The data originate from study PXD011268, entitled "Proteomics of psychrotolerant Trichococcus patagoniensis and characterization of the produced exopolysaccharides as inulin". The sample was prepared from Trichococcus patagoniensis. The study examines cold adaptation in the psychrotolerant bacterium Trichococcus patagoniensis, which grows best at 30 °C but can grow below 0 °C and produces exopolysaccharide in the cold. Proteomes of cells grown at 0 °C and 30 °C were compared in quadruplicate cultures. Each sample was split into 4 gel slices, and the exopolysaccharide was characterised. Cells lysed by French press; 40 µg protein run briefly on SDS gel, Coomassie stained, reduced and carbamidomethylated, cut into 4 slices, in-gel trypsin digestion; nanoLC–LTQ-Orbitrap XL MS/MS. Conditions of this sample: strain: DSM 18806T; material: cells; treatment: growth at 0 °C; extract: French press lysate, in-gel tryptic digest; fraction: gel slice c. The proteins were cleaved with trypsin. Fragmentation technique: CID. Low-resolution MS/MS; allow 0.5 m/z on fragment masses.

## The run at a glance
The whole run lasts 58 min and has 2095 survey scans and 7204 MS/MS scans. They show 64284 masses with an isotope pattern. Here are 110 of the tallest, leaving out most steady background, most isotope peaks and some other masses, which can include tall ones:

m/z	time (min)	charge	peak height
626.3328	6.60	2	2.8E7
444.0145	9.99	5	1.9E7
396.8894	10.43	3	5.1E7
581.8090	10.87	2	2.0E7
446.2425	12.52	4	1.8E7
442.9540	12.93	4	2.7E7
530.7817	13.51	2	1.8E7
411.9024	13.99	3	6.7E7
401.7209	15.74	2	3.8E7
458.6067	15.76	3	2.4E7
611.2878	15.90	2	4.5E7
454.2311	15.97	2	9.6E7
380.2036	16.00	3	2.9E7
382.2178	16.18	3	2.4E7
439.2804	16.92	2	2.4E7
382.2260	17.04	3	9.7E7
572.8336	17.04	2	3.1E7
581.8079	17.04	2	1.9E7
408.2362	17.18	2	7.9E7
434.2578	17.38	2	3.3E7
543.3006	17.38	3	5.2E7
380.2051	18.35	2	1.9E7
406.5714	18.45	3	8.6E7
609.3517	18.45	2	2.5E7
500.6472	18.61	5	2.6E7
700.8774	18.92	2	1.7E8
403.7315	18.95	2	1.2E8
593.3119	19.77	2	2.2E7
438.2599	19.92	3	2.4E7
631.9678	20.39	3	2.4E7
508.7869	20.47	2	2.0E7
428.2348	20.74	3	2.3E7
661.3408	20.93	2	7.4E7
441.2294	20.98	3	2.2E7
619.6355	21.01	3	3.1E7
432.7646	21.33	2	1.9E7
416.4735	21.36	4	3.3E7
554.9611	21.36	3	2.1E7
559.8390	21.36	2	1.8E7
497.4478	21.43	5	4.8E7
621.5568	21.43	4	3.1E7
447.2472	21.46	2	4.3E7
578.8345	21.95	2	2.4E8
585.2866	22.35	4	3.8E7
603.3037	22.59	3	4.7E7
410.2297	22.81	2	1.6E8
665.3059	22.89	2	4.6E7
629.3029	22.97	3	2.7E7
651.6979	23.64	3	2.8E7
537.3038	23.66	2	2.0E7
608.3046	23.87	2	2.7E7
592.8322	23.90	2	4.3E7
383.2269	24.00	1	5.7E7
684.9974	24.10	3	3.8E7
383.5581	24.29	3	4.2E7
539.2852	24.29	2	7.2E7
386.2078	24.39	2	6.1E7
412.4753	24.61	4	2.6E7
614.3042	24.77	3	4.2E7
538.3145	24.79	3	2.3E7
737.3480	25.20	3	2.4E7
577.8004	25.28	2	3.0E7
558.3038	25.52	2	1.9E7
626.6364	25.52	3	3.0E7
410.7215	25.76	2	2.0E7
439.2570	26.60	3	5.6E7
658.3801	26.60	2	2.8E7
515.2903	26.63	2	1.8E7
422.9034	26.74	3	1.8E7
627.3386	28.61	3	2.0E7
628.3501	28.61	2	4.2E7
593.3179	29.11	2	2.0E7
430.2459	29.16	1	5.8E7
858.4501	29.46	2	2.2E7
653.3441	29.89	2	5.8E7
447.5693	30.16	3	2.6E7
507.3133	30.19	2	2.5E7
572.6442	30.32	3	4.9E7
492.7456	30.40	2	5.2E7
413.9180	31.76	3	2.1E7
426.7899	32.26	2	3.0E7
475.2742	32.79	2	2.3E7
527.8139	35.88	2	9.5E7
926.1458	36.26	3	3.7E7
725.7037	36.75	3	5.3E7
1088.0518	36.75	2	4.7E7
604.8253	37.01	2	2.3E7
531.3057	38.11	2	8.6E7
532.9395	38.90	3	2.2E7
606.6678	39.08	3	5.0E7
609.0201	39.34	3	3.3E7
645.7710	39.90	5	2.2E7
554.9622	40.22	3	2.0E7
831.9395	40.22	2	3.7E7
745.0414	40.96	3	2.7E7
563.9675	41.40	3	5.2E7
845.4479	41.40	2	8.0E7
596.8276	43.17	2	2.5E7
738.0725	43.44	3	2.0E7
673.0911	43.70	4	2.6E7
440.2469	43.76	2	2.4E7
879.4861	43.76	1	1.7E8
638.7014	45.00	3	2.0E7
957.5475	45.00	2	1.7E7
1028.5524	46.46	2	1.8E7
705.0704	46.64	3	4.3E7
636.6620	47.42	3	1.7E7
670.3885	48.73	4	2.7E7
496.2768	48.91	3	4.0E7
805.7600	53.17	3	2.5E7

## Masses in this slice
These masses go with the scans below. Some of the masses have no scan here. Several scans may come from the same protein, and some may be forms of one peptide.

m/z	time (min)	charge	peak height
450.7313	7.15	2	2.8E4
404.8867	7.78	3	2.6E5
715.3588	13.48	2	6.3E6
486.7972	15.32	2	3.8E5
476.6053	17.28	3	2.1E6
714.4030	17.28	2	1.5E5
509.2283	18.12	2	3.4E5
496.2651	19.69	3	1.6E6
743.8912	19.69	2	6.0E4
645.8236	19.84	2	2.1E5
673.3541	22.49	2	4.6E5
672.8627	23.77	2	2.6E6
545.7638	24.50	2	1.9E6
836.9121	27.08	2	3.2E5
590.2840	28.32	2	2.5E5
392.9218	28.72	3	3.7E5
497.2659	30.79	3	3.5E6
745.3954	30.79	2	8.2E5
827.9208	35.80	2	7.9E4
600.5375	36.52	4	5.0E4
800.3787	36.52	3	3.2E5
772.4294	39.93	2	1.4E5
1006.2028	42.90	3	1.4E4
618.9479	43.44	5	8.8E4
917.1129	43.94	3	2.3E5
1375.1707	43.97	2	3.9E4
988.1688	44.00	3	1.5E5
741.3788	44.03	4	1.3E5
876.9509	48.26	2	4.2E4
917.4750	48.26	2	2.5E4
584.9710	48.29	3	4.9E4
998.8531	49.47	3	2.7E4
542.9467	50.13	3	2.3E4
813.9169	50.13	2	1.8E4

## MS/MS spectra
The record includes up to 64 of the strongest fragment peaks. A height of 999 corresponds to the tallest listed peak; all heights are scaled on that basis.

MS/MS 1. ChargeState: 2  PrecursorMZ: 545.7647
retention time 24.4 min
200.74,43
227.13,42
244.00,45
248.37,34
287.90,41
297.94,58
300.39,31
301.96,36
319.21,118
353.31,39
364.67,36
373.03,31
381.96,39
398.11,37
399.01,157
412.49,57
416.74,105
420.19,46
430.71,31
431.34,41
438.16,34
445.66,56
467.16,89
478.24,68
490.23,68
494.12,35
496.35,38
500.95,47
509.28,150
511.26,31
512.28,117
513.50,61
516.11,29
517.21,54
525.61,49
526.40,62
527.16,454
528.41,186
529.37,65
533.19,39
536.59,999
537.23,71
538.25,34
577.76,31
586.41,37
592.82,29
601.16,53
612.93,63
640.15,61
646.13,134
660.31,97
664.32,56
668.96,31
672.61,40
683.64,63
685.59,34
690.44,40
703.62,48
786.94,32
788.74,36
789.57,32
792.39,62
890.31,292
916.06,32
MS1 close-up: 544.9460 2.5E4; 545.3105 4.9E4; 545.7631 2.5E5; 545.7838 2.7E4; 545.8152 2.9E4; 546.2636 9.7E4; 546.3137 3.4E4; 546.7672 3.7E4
Top candidate: AETELGWER [confident]
Protein: GDP-mannose 4,6-dehydratase (gmd, A0A2T5IQ36)
Peak identities: b3 (301.96), y3 (490.23), p-H2O++ (536.59), b6 (601.16), y5 (660.31), y7 (890.31)

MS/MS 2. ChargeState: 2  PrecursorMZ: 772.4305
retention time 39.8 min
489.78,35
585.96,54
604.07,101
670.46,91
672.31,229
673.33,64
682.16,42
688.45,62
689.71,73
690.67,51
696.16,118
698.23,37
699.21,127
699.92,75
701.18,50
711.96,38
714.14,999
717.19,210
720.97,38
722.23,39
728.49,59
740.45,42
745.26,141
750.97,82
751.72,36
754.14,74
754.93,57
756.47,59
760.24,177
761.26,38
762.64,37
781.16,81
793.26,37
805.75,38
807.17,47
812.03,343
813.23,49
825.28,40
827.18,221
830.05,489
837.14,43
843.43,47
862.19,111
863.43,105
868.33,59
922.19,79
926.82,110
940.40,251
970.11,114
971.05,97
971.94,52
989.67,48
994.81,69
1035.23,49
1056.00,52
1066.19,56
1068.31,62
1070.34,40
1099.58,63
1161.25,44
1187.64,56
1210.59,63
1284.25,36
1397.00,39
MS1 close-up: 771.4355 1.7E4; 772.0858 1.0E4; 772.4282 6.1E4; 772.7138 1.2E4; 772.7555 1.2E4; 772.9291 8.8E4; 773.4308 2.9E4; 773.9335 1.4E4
Top candidate: SIM[Oxidation]QQIIPEDLLK [confident]
Protein: ATP-dependent Clp protease ATP-binding subunit ClpX (clpX, A0A2T5ILN0)
Peak identities: b5 (604.07), y11++ (672.31), y6-H2O (696.16), b6-H2O (699.21), y6 (714.14), b6 (717.19), y7 (827.18), b7 (830.05), y8 (940.40)

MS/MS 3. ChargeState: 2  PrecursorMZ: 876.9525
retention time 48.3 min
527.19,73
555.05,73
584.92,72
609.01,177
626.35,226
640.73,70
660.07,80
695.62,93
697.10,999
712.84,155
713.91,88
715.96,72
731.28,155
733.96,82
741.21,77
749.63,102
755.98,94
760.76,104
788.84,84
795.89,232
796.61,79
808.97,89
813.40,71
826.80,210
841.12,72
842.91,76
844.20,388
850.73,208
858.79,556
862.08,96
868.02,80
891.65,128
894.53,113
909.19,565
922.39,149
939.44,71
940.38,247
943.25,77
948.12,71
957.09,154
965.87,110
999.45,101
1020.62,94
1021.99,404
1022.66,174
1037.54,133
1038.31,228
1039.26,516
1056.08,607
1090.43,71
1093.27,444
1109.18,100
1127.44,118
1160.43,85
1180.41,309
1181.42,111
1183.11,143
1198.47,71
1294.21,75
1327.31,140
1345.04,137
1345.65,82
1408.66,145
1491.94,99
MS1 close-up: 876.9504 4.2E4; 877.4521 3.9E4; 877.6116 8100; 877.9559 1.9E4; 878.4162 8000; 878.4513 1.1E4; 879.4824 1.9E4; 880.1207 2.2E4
Top candidate: ASGENNSAILVAAFFNK [confident]
Protein: Aspartokinase (C8U37_105124, A0A2T5IN30)
Peak identities: y5-NH3 (609.01), b7 (660.07), y6 (697.10), y16++ (841.12), b9 (844.20), p-H2O++ (868.02), y8 (909.19), b10 (957.09), b11-H2O (1038.31), b11-NH3 (1039.26), b11 (1056.08), y10 (1093.27), b12-H2O (1109.18), b12 (1127.44), y11 (1180.41), y11 13C (1181.42), b13 (1198.47), b14-H2O (1327.31), y13 (1408.66)

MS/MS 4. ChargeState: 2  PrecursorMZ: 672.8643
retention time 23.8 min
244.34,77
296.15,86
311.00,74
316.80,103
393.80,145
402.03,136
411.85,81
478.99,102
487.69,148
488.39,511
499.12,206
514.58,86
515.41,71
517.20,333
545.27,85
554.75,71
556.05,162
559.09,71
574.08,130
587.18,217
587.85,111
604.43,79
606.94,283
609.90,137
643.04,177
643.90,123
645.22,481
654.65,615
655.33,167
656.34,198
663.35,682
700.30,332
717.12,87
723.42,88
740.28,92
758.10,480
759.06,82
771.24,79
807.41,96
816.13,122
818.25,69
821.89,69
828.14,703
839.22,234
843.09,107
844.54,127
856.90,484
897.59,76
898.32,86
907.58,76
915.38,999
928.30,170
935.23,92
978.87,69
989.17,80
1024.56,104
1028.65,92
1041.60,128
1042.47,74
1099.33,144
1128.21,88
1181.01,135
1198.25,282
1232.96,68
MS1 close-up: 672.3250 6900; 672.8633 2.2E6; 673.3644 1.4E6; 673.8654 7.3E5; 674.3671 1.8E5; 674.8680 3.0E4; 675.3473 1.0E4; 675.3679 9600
Top candidate: GGSDISGAIVANGVK [confident]
Protein: Aspartokinase (C8U37_105124, A0A2T5IN30)
Peak identities: b4 (316.80), a5 (402.03), b5-H2O (411.85), y5 (488.39), b6-H2O (499.12), y11++ (514.58), b6 (517.20), b7-H2O (556.05), b7 (574.08), y6 (587.18), b8 (645.22), y7 (700.30), b9-H2O (740.28), b9 (758.10), b9 13C (759.06), y8 (771.24), y9 (828.14), b10-H2O (839.22), y10-NH3 (898.32), y10 (915.38), b11 (928.30), y11 (1028.65), b13 (1099.33)

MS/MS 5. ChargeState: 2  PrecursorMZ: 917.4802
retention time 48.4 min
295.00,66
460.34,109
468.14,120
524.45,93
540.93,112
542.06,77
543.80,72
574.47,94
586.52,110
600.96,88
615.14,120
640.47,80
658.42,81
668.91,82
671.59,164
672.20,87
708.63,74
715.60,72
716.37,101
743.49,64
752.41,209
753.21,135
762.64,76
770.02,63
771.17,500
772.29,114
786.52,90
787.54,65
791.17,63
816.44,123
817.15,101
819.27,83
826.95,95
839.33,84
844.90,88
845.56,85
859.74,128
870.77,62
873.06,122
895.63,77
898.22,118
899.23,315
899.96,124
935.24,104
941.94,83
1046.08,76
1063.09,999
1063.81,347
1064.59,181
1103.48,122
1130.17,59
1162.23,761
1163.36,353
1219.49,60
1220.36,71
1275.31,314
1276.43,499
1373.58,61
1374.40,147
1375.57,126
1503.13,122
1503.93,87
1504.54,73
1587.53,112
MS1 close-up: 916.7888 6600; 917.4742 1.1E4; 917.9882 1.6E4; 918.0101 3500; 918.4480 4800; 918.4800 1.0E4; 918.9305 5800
Top candidate: DSKEVIVFPGFFGYTK [confident]
Protein: Aspartokinase (C8U37_105124, A0A2T5IN30)
Peak identities: y4 (468.14), b5-H2O (540.93), y5 (615.14), b6 (672.20), y13++ (752.41), b7 (771.17), b7 13C (772.29), y14++ (816.44), y7 (819.27), y15++ (859.74), y8-H2O (898.22), y8-NH3 (899.23), y9-NH3 (1046.08), y9 (1063.09), y10 (1162.23), y10 13C (1163.36), b11 (1219.49), y11 (1275.31), y12 (1374.40), y12 13C (1375.57)

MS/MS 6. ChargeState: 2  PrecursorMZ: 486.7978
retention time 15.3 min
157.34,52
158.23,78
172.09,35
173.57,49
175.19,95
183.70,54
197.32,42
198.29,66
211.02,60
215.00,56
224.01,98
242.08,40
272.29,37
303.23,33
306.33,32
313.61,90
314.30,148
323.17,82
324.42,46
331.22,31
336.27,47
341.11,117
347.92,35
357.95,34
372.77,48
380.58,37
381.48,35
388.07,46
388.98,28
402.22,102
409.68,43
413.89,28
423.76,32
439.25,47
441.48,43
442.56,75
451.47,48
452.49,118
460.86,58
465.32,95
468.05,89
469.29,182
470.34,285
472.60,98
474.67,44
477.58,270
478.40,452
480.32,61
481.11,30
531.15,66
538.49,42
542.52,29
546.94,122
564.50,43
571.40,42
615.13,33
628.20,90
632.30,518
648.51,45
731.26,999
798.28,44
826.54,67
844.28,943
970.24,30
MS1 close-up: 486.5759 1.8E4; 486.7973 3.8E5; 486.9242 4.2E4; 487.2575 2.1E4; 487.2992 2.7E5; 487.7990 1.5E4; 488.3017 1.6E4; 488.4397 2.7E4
Top candidate: KLVTENLR [confident]
Protein: Pyrimidine-nucleoside phosphorylase (C8U37_10519, A0A2T5IMU0)
Peak identities: y1 (175.19), b2-H2O (224.01), b2 (242.08), b3-H2O (323.17), b3 (341.11), y3 (402.22), p-H2O++ (477.58), y4 (531.15), b5 (571.40), y5-NH3 (615.13), y5 (632.30), y6 (731.26), b7 (798.28), y7-H2O (826.54), y7 (844.28)

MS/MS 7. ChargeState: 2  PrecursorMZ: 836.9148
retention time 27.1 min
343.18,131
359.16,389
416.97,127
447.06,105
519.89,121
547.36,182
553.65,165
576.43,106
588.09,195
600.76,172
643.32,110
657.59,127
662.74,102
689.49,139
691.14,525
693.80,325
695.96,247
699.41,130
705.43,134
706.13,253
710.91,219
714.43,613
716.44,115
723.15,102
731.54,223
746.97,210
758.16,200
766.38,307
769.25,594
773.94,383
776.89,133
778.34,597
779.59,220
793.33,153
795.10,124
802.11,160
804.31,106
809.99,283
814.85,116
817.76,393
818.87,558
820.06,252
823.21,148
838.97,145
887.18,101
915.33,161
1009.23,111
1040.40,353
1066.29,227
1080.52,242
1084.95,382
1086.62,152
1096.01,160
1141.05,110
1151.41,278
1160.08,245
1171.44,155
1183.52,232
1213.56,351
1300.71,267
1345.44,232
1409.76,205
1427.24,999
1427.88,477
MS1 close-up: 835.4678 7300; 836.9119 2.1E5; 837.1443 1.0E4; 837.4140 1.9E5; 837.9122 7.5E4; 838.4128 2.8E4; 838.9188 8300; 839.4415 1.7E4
Top candidate: TIAGM[Oxidation]SSEEYKTIQV [confident]
Protein: GDP-mannose 4,6-dehydratase (gmd, A0A2T5IQ36)
Peak identities: b4 (343.18), y3 (359.16), y5 (588.09), b13++ (714.43), b14++ (778.34), b8 (793.33), y8 (1009.23), y10 (1183.52), b11 (1213.56)

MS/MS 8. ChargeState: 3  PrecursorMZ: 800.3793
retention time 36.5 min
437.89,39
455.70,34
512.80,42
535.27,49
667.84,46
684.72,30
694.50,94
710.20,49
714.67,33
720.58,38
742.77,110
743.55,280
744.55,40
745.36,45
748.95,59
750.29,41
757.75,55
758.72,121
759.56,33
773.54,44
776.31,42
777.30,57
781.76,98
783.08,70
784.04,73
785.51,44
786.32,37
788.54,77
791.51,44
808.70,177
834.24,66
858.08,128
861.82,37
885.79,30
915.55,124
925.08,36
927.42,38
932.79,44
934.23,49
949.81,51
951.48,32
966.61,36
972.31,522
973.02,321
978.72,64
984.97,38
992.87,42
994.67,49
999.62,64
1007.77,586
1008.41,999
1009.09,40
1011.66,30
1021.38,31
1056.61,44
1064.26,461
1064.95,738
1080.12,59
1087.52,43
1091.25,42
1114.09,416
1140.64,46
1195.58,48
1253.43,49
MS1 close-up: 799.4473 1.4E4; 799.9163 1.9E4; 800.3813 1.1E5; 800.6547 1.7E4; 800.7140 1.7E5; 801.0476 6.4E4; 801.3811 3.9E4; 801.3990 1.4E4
Top candidate: ATVIANDVVEFTDEDYNRGDR [confident]
Protein: Ferrous iron transport protein B (C8U37_10876, A0A2T5IL21)
Peak identities: y11++ (694.50), y12++ (758.72), y13++ (808.70), y14++ (858.08), y15++ (915.55), y16++ (972.31), y17++ (1008.41), y18++ (1064.95), y19++ (1114.09)

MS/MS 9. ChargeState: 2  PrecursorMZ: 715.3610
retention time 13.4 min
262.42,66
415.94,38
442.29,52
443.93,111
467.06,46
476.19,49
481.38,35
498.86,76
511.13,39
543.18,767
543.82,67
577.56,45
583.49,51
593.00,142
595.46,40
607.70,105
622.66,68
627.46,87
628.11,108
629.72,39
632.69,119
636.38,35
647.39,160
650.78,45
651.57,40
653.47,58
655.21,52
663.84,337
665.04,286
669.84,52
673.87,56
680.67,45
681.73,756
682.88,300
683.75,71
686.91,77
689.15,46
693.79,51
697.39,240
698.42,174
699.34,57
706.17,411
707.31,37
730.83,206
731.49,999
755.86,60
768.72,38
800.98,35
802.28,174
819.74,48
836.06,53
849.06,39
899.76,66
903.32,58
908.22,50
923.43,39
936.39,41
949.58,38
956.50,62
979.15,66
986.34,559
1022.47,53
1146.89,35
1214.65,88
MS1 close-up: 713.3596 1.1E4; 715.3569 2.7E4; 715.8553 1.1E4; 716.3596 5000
Top candidate: NTNNPSAPGTSITR [fairly confident]
Protein: Aspartokinase (C8U37_105124, A0A2T5IN30)
Peak identities: a4 (415.94), b4 (443.93), y4 (476.19), y12++ (607.70), b6 (628.11), p-H2O++ (706.17), y7 (731.49), y8 (802.28), b10-H2O (936.39), y10 (986.34), y12 (1214.65)

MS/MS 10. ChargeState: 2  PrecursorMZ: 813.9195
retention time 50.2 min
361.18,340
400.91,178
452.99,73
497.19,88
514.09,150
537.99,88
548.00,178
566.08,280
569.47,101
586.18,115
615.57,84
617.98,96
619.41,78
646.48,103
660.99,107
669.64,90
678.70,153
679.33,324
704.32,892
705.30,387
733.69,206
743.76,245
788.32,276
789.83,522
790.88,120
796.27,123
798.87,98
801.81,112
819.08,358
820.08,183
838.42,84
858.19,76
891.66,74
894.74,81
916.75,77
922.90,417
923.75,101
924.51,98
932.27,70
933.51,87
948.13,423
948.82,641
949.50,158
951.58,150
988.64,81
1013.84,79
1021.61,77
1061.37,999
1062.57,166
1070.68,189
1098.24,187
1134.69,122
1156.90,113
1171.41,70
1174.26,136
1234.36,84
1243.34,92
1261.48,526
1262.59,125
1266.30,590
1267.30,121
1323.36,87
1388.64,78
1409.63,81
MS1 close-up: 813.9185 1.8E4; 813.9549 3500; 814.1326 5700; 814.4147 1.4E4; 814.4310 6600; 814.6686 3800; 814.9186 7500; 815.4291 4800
Top candidate: M[Oxidation]AFSLLEDPFVSVR [confident]
Protein: 16S rRNA (cytosine(967)-C(5))-methyltransferase (C8U37_101261, A0A2T5IRI6)
Peak identities: y3 (361.18), b4 (452.99), a5 (537.99), b5-H2O (548.00), b5 (566.08), b6-H2O (660.99), b6 (679.33), y6 (704.32), y6 13C (705.30), y7 (819.08), y7 13C (820.08), y8 (948.13), y9 (1061.37), y9 13C (1062.57), y10 (1174.26), y11 (1261.48), y11 13C (1262.59), b11 (1266.30), b11 13C (1267.30)

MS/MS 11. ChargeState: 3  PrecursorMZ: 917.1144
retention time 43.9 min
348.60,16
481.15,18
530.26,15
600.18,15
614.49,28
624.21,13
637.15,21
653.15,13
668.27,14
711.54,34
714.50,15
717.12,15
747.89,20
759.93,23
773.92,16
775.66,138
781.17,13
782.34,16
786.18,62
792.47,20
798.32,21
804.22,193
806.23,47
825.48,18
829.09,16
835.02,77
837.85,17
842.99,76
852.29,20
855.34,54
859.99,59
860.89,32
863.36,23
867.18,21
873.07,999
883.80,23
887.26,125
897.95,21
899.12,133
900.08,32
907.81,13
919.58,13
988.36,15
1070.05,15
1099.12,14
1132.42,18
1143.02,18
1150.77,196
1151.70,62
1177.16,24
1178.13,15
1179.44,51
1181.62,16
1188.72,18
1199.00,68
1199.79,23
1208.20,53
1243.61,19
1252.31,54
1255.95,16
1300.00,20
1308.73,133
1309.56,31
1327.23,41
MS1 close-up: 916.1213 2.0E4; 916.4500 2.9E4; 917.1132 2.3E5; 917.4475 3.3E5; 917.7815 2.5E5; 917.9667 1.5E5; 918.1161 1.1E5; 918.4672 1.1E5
Top candidate: C[Carbamidomethyl]VITDNIVNGIGAPM[Oxidation]LFDEDGKQIN [fairly confident]
Protein: ATP-dependent Clp protease ATP-binding subunit ClpX (clpX, A0A2T5ILN0)
Peak identities: y14++ (775.66), b7-H2O (798.32), b16++ (842.99), y11-NH3 or b24++ (1308.73)

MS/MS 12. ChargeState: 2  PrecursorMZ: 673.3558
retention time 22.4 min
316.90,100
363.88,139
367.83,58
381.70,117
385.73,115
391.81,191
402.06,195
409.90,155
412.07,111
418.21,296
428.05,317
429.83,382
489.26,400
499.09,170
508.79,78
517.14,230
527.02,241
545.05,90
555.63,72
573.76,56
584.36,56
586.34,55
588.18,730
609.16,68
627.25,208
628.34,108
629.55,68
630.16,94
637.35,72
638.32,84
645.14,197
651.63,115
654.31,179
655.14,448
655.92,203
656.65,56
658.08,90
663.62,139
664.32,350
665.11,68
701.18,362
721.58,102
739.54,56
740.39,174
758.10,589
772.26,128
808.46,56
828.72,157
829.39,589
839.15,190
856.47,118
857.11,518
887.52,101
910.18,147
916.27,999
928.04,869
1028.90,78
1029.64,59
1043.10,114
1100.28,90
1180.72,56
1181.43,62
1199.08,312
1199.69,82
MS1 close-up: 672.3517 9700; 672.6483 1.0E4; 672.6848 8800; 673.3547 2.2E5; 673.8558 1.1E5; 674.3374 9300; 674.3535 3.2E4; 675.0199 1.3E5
Against scan 4, this peptide measures about 0.98 Da heavier. Shared peaks include that scan's b4, b6, b8 and b9.
Top candidate: GGSDISGAIVAN[Deamidated]GVK [fairly confident]
Protein: Aspartokinase (C8U37_105124, A0A2T5IN30)
Peak identities: b4 (316.90), a5 (402.06), b5-H2O (412.07), y4 (418.21), b5 (429.83), y5 (489.26), b6-H2O (499.09), b6 (517.14), y6 (588.18), b8 (645.14), p-H2O++ (664.32), y7 (701.18), b9 (758.10), y8 (772.26), y9 (829.39), b10-H2O (839.15), b10 (857.11), b11-H2O (910.18), y10 (916.27), y11 (1029.64), b13 (1100.28), b14-H2O (1181.43)

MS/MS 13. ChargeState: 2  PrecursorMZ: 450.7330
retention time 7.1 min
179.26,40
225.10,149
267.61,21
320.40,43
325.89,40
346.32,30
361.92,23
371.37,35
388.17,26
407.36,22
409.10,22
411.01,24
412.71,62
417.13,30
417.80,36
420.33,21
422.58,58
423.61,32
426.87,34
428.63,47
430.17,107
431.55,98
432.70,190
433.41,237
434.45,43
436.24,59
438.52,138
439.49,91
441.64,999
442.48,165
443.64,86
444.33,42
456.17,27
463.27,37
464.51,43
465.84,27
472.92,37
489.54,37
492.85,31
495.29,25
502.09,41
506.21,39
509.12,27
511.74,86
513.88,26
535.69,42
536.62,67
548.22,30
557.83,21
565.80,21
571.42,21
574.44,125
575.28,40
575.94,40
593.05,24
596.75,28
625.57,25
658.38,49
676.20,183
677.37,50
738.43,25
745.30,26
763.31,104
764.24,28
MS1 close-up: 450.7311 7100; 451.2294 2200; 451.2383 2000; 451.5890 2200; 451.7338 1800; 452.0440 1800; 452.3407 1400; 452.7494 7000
Top candidate: HSTIATDR [fairly confident]
Protein: GDP-mannose 4,6-dehydratase (gmd, A0A2T5IQ36)
Peak identities: b2 (225.10), p-H2O++ (441.64), y6-H2O (658.38), y6 (676.20), y6 13C (677.37), y7 (763.31), y7 13C (764.24)

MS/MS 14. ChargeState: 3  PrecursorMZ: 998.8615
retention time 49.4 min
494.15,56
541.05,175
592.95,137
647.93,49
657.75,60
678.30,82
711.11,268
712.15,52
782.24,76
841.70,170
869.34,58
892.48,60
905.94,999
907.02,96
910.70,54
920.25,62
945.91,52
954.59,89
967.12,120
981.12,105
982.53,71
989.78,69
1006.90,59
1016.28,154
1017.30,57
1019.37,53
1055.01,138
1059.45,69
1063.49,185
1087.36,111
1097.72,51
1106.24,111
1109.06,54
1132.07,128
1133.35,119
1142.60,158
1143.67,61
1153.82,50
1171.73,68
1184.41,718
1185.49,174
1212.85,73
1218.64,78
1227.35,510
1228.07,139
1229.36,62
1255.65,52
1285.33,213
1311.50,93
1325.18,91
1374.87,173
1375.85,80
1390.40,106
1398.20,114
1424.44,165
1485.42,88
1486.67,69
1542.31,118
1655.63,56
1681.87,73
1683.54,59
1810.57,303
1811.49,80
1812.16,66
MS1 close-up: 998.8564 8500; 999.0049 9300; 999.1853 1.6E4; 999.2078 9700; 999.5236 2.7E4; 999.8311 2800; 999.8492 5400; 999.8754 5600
Top candidate: ELSYSGFSVFHDEALQPAFSAGIPVVVK [fairly confident]
Protein: Aspartokinase (C8U37_105124, A0A2T5IN30)
Peak identities: y5 (541.05), y7 (711.11), y7 13C (712.15), y8 (782.24), b15++ (841.70), y9 (869.34), b16++ (905.94), b17++ (954.59), b18++ (989.78), y10 (1016.28), y10 13C (1017.30), b19++ (1063.49), y11 (1087.36), b21-H2O++ (1133.35), b21++ (1142.60), y12 (1184.41), y12 13C (1185.49), b23++ (1227.35), b25++ (1325.18), b26++ (1374.87), b16 (1810.57), b16 13C (1811.49)

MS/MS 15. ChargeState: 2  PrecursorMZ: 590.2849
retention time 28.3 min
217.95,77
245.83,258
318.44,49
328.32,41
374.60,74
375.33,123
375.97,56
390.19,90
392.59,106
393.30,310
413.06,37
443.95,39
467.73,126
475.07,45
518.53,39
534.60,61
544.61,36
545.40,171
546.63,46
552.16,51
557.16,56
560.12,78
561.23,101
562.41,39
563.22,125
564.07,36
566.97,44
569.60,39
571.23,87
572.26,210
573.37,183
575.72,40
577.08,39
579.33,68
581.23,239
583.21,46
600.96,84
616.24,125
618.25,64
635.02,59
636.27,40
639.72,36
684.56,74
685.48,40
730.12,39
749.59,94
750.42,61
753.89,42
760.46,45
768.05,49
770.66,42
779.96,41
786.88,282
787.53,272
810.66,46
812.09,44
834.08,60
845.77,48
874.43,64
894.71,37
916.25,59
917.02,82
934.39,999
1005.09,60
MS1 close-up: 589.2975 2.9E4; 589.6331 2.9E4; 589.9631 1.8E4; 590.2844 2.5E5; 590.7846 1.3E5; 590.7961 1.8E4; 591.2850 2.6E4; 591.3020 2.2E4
Top candidate: NMFGNADLAAR [confident]
Protein: Threonine synthase (C8U37_11926, A0A2T5IDU3)
Peak identities: a2 (217.95), b2 or y2 (245.83), b3-NH3 (375.97), b3 (393.30), y9++ (467.73), y5 (545.40), p-H2O++ (581.23), y6 (616.24), b6-NH3 (618.25), y8 (787.53), y9 (934.39)

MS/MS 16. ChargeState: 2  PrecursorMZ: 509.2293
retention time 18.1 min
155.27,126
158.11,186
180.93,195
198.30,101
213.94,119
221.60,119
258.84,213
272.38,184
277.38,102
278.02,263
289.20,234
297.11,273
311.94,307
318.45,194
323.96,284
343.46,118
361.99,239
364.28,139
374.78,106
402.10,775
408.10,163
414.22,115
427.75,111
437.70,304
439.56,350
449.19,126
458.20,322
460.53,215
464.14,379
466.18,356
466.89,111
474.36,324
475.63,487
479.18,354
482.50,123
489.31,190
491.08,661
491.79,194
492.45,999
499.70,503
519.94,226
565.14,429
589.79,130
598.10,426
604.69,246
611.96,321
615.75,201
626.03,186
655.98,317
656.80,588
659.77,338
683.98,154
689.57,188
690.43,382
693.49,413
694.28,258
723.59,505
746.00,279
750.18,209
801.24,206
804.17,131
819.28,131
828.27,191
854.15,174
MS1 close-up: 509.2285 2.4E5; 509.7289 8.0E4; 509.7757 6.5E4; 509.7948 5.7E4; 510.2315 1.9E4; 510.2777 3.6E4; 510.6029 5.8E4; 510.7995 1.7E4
Top candidate: YC[Carbamidomethyl]EYLNR [fairly confident]
Protein: GDP-L-fucose synthase (fcl, A0A2T5IQ35)
Peak identities: y2 (289.20), b2 (323.96), y3 (402.10), y6++ (427.75), y4 (565.14), b4-H2O (598.10), y6 (854.15)

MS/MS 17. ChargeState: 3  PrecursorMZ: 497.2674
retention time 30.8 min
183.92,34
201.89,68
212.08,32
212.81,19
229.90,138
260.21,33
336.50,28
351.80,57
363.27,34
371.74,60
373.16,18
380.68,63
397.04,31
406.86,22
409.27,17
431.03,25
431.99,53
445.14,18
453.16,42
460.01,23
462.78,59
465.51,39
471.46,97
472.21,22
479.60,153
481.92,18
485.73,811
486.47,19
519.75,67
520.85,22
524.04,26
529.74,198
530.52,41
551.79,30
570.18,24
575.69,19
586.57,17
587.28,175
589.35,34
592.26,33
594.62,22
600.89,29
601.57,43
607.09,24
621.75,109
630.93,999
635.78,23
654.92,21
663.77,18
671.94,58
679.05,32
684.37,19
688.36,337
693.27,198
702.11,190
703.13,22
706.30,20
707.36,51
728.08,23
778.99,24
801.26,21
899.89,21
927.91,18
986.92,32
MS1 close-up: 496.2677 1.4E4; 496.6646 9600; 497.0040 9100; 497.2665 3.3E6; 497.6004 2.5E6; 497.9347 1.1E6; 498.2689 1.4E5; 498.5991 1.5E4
Top candidate: NDSDEKVTDLLIK [confident]
Protein: Aspartokinase (C8U37_105124, A0A2T5IN30)
Peak identities: a2 (201.89), b2 (229.90), y2 (260.21), y6++ (351.80), b4 (431.99), y9++ (529.74), y10++ (587.28), y11-H2O++ (621.75), y11++ (630.93), y12++ (688.36), y6 (702.11), y6 13C (703.13), y7 (801.26)

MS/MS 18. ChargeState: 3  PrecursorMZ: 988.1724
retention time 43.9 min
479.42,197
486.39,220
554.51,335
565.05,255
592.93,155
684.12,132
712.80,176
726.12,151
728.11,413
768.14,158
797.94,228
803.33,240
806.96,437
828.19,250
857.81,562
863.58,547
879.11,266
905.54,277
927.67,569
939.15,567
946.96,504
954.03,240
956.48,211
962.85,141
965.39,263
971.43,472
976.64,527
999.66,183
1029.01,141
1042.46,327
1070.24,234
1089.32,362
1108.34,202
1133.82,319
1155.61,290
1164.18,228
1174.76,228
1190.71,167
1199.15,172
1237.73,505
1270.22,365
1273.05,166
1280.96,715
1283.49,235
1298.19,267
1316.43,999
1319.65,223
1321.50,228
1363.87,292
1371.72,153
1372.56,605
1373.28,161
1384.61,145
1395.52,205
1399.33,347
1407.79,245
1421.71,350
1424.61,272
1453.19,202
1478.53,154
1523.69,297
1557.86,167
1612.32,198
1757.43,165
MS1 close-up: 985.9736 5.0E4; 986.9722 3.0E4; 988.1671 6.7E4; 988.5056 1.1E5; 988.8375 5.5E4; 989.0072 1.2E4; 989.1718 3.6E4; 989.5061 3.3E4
Top candidate: MAEQPIREDSLLTGALEQTNEAYALAK [confident]
Protein: GDP-L-fucose synthase (fcl, A0A2T5IQ35)
Peak identities: b15-H2O++ (797.94), b15++ (806.96), b16++ (863.58), y18++ (946.96), b19++ (1042.46), y10 (1108.34), b21++ (1164.18), b22-H2O++ (1190.71), y11 (1237.73), b23++ (1280.96), y24++ or b24++ (1316.43), y25-H2O++ (1371.72), b25++ (1373.28), y13 (1421.71), b14-H2O (1523.69)

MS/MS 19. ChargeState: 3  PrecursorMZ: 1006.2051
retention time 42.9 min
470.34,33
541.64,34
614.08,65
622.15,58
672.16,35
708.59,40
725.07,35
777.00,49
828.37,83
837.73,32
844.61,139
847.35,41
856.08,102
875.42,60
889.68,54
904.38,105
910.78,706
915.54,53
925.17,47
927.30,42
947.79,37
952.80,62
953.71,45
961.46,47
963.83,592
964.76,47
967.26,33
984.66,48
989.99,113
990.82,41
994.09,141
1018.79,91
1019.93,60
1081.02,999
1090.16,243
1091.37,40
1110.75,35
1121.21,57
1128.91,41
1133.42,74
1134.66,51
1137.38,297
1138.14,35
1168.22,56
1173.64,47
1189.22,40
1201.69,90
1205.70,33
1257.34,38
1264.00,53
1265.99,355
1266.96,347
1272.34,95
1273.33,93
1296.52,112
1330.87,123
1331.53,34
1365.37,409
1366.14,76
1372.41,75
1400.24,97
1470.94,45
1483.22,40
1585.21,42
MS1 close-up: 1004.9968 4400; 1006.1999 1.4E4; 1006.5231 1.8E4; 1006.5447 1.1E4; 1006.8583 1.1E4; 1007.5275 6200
Top candidate: EIIEEEIYAPSEAVFTEVPKPQEIQK [fairly confident]
Protein: ATP-dependent Clp protease ATP-binding subunit ClpX (clpX, A0A2T5ILN0)
Peak identities: b5 (614.08), y22+++ (844.61), b7 (856.08), y16++ (915.54), y17++ (963.83), y8 (967.26), y19++ (1081.02), b9 (1090.16), y20++ (1137.38), y21++ (1201.69), y11 (1296.52), y23++ (1330.87)

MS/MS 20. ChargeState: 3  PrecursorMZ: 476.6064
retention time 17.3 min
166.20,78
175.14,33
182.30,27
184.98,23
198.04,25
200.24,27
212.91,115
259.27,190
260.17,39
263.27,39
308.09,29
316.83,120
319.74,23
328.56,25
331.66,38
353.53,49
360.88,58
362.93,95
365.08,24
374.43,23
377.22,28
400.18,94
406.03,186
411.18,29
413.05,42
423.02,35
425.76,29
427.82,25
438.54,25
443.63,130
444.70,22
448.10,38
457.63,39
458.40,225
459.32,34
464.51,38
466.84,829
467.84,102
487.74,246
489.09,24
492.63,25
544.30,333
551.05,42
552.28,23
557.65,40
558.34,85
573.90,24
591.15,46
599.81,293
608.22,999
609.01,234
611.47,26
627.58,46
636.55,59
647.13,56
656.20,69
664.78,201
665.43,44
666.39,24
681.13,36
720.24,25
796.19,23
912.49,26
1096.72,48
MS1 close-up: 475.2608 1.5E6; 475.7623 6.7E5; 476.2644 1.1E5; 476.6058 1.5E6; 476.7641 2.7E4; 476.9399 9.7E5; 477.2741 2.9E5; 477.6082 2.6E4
Top candidate: VLQIVKDDADRR [confident]
Protein: Aspartokinase (C8U37_105124, A0A2T5IN30)
Peak identities: y1 (175.14), b2 (212.91), y4++ (259.27), y5++ (316.83), y10+++ (406.03), y11+++ (443.63), y8++ (487.74), y9++ (544.30), y10-NH3++ or y10-H2O++ (599.81), y10++ (608.22), b11++ (627.58), y11++ (664.78)

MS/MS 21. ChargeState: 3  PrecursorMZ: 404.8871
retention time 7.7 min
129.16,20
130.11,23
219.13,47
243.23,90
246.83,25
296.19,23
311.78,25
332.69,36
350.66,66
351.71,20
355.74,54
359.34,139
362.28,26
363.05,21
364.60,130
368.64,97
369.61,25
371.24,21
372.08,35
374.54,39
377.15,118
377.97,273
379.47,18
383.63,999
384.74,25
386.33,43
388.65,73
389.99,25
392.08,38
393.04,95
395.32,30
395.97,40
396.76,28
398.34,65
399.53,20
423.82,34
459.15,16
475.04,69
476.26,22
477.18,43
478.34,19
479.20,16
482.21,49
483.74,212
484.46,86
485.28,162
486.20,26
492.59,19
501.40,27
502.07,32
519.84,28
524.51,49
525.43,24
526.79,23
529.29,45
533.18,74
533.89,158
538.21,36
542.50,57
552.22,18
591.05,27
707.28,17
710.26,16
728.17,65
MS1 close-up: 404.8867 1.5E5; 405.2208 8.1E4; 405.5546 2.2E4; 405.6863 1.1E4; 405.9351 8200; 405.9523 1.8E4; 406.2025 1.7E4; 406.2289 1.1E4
Top candidate: M[Oxidation]VTKDHPQIK [confident]
Protein: Probable tRNA sulfurtransferase (thiI, A0A2T5IR58)
Peak identities: a2 (219.13), y4++ or y2-NH3 (243.23), b6++ (364.60), y8++ (483.74), y4 (485.28), y4 13C (486.20), b6 (728.17)

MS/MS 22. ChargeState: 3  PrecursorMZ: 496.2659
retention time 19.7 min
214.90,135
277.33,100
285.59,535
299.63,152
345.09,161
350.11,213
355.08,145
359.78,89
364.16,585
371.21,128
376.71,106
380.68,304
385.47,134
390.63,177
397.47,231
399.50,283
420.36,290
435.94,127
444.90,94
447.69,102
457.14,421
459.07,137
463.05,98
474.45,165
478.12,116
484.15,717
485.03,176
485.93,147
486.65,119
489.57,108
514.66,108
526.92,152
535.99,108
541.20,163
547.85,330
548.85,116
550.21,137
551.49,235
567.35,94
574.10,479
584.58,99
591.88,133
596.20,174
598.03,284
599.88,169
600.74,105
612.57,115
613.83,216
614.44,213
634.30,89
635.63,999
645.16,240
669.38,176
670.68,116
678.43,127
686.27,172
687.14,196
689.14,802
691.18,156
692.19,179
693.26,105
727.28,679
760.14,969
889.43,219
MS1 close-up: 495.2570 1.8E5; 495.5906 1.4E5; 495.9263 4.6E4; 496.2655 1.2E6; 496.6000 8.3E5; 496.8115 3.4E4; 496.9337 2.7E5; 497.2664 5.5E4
Top candidate: LKNELEADDVNVK [confident]
Protein: Aspartokinase (C8U37_105124, A0A2T5IN30)
Peak identities: b5++ (299.63), y6++ (345.09), b6++ (364.16), y7++ (380.68), b7++ (399.50), b8++ (457.14), y4 (459.07), b9++ (514.66), y5 (574.10), b5 (598.03), b12++ (670.68), y12++ (687.14), y6 (689.14), b6 (727.28), y7 (760.14)

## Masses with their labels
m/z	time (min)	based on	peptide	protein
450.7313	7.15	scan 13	HSTIATDR	gmd
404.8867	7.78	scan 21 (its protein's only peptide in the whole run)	M[Oxidation]VTKDHPQIK	thiI (rests on one peptide)
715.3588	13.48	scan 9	NTNNPSAPGTSITR	Aspartokinase (A0A2T5IN30)
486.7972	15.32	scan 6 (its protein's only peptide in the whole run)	KLVTENLR	Pyrimidine-nucleoside phosphorylase (A0A2T5IMU0) (rests on one peptide)
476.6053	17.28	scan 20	VLQIVKDDADRR	Aspartokinase (A0A2T5IN30)
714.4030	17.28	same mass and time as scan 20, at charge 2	VLQIVKDDADRR	Aspartokinase (A0A2T5IN30)
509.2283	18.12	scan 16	YC[Carbamidomethyl]EYLNR	fcl
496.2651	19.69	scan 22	LKNELEADDVNVK	Aspartokinase (A0A2T5IN30)
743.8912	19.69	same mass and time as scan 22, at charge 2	LKNELEADDVNVK	Aspartokinase (A0A2T5IN30)
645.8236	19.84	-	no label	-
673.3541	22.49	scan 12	GGSDISGAIVAN[Deamidated]GVK	Aspartokinase (A0A2T5IN30)
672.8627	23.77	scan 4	GGSDISGAIVANGVK	Aspartokinase (A0A2T5IN30)
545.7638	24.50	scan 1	AETELGWER	gmd
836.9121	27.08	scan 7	TIAGM[Oxidation]SSEEYKTIQV	gmd
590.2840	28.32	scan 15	NMFGNADLAAR	Threonine synthase (A0A2T5IDU3)
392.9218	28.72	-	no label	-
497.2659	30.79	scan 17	NDSDEKVTDLLIK	Aspartokinase (A0A2T5IN30)
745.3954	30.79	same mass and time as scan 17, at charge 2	NDSDEKVTDLLIK	Aspartokinase (A0A2T5IN30)
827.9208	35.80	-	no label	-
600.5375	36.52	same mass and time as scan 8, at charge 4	ATVIANDVVEFTDEDYNRGDR	Ferrous iron transport protein B (A0A2T5IL21)
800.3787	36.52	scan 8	ATVIANDVVEFTDEDYNRGDR	Ferrous iron transport protein B (A0A2T5IL21)
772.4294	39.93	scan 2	SIM[Oxidation]QQIIPEDLLK	clpX
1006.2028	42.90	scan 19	EIIEEEIYAPSEAVFTEVPKPQEIQK	clpX
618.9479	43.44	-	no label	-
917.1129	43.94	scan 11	C[Carbamidomethyl]VITDNIVNGIGAPM[Oxidation]LFDEDGKQIN	clpX
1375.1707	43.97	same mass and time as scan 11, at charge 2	C[Carbamidomethyl]VITDNIVNGIGAPM[Oxidation]LFDEDGKQIN	clpX
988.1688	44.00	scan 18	MAEQPIREDSLLTGALEQTNEAYALAK	fcl
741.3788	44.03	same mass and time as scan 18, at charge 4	MAEQPIREDSLLTGALEQTNEAYALAK	fcl
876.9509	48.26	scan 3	ASGENNSAILVAAFFNK	Aspartokinase (A0A2T5IN30)
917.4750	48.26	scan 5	DSKEVIVFPGFFGYTK	Aspartokinase (A0A2T5IN30)
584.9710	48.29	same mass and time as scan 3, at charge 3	ASGENNSAILVAAFFNK	Aspartokinase (A0A2T5IN30)
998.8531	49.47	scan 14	ELSYSGFSVFHDEALQPAFSAGIPVVVK	Aspartokinase (A0A2T5IN30)
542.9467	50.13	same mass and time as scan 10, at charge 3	M[Oxidation]AFSLLEDPFVSVR	16S rRNA (cytosine(967)-C(5))-methyltransferase (A0A2T5IRI6)
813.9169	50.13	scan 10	M[Oxidation]AFSLLEDPFVSVR	16S rRNA (cytosine(967)-C(5))-methyltransferase (A0A2T5IRI6)

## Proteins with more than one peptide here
- Scans 1, 7 and 13: 3 peptides of GDP-mannose 4,6-dehydratase (gmd, A0A2T5IQ36). These scans cover residues 36-43, 315-323 and 341-355 of its 355 residues.
- Scans 2, 11 and 19: 3 peptides of ATP-dependent Clp protease ATP-binding subunit ClpX (clpX, A0A2T5ILN0). These scans cover residues 43-68, 280-292 and 391-415 of its 415 residues.
- Scans 3, 4, 5, 9, 12, 14, 17, 20 and 22: 8 peptides of Aspartokinase (C8U37_105124, A0A2T5IN30). These scans cover residues 20-31, 42-54, 117-133, 172-187, 197-211, 248-289 and 369-381 of its 453 residues.
- Scans 16 and 18: 2 peptides of GDP-L-fucose synthase (fcl, A0A2T5IQ35). These scans cover residues 115-141 and 147-153 of its 313 residues.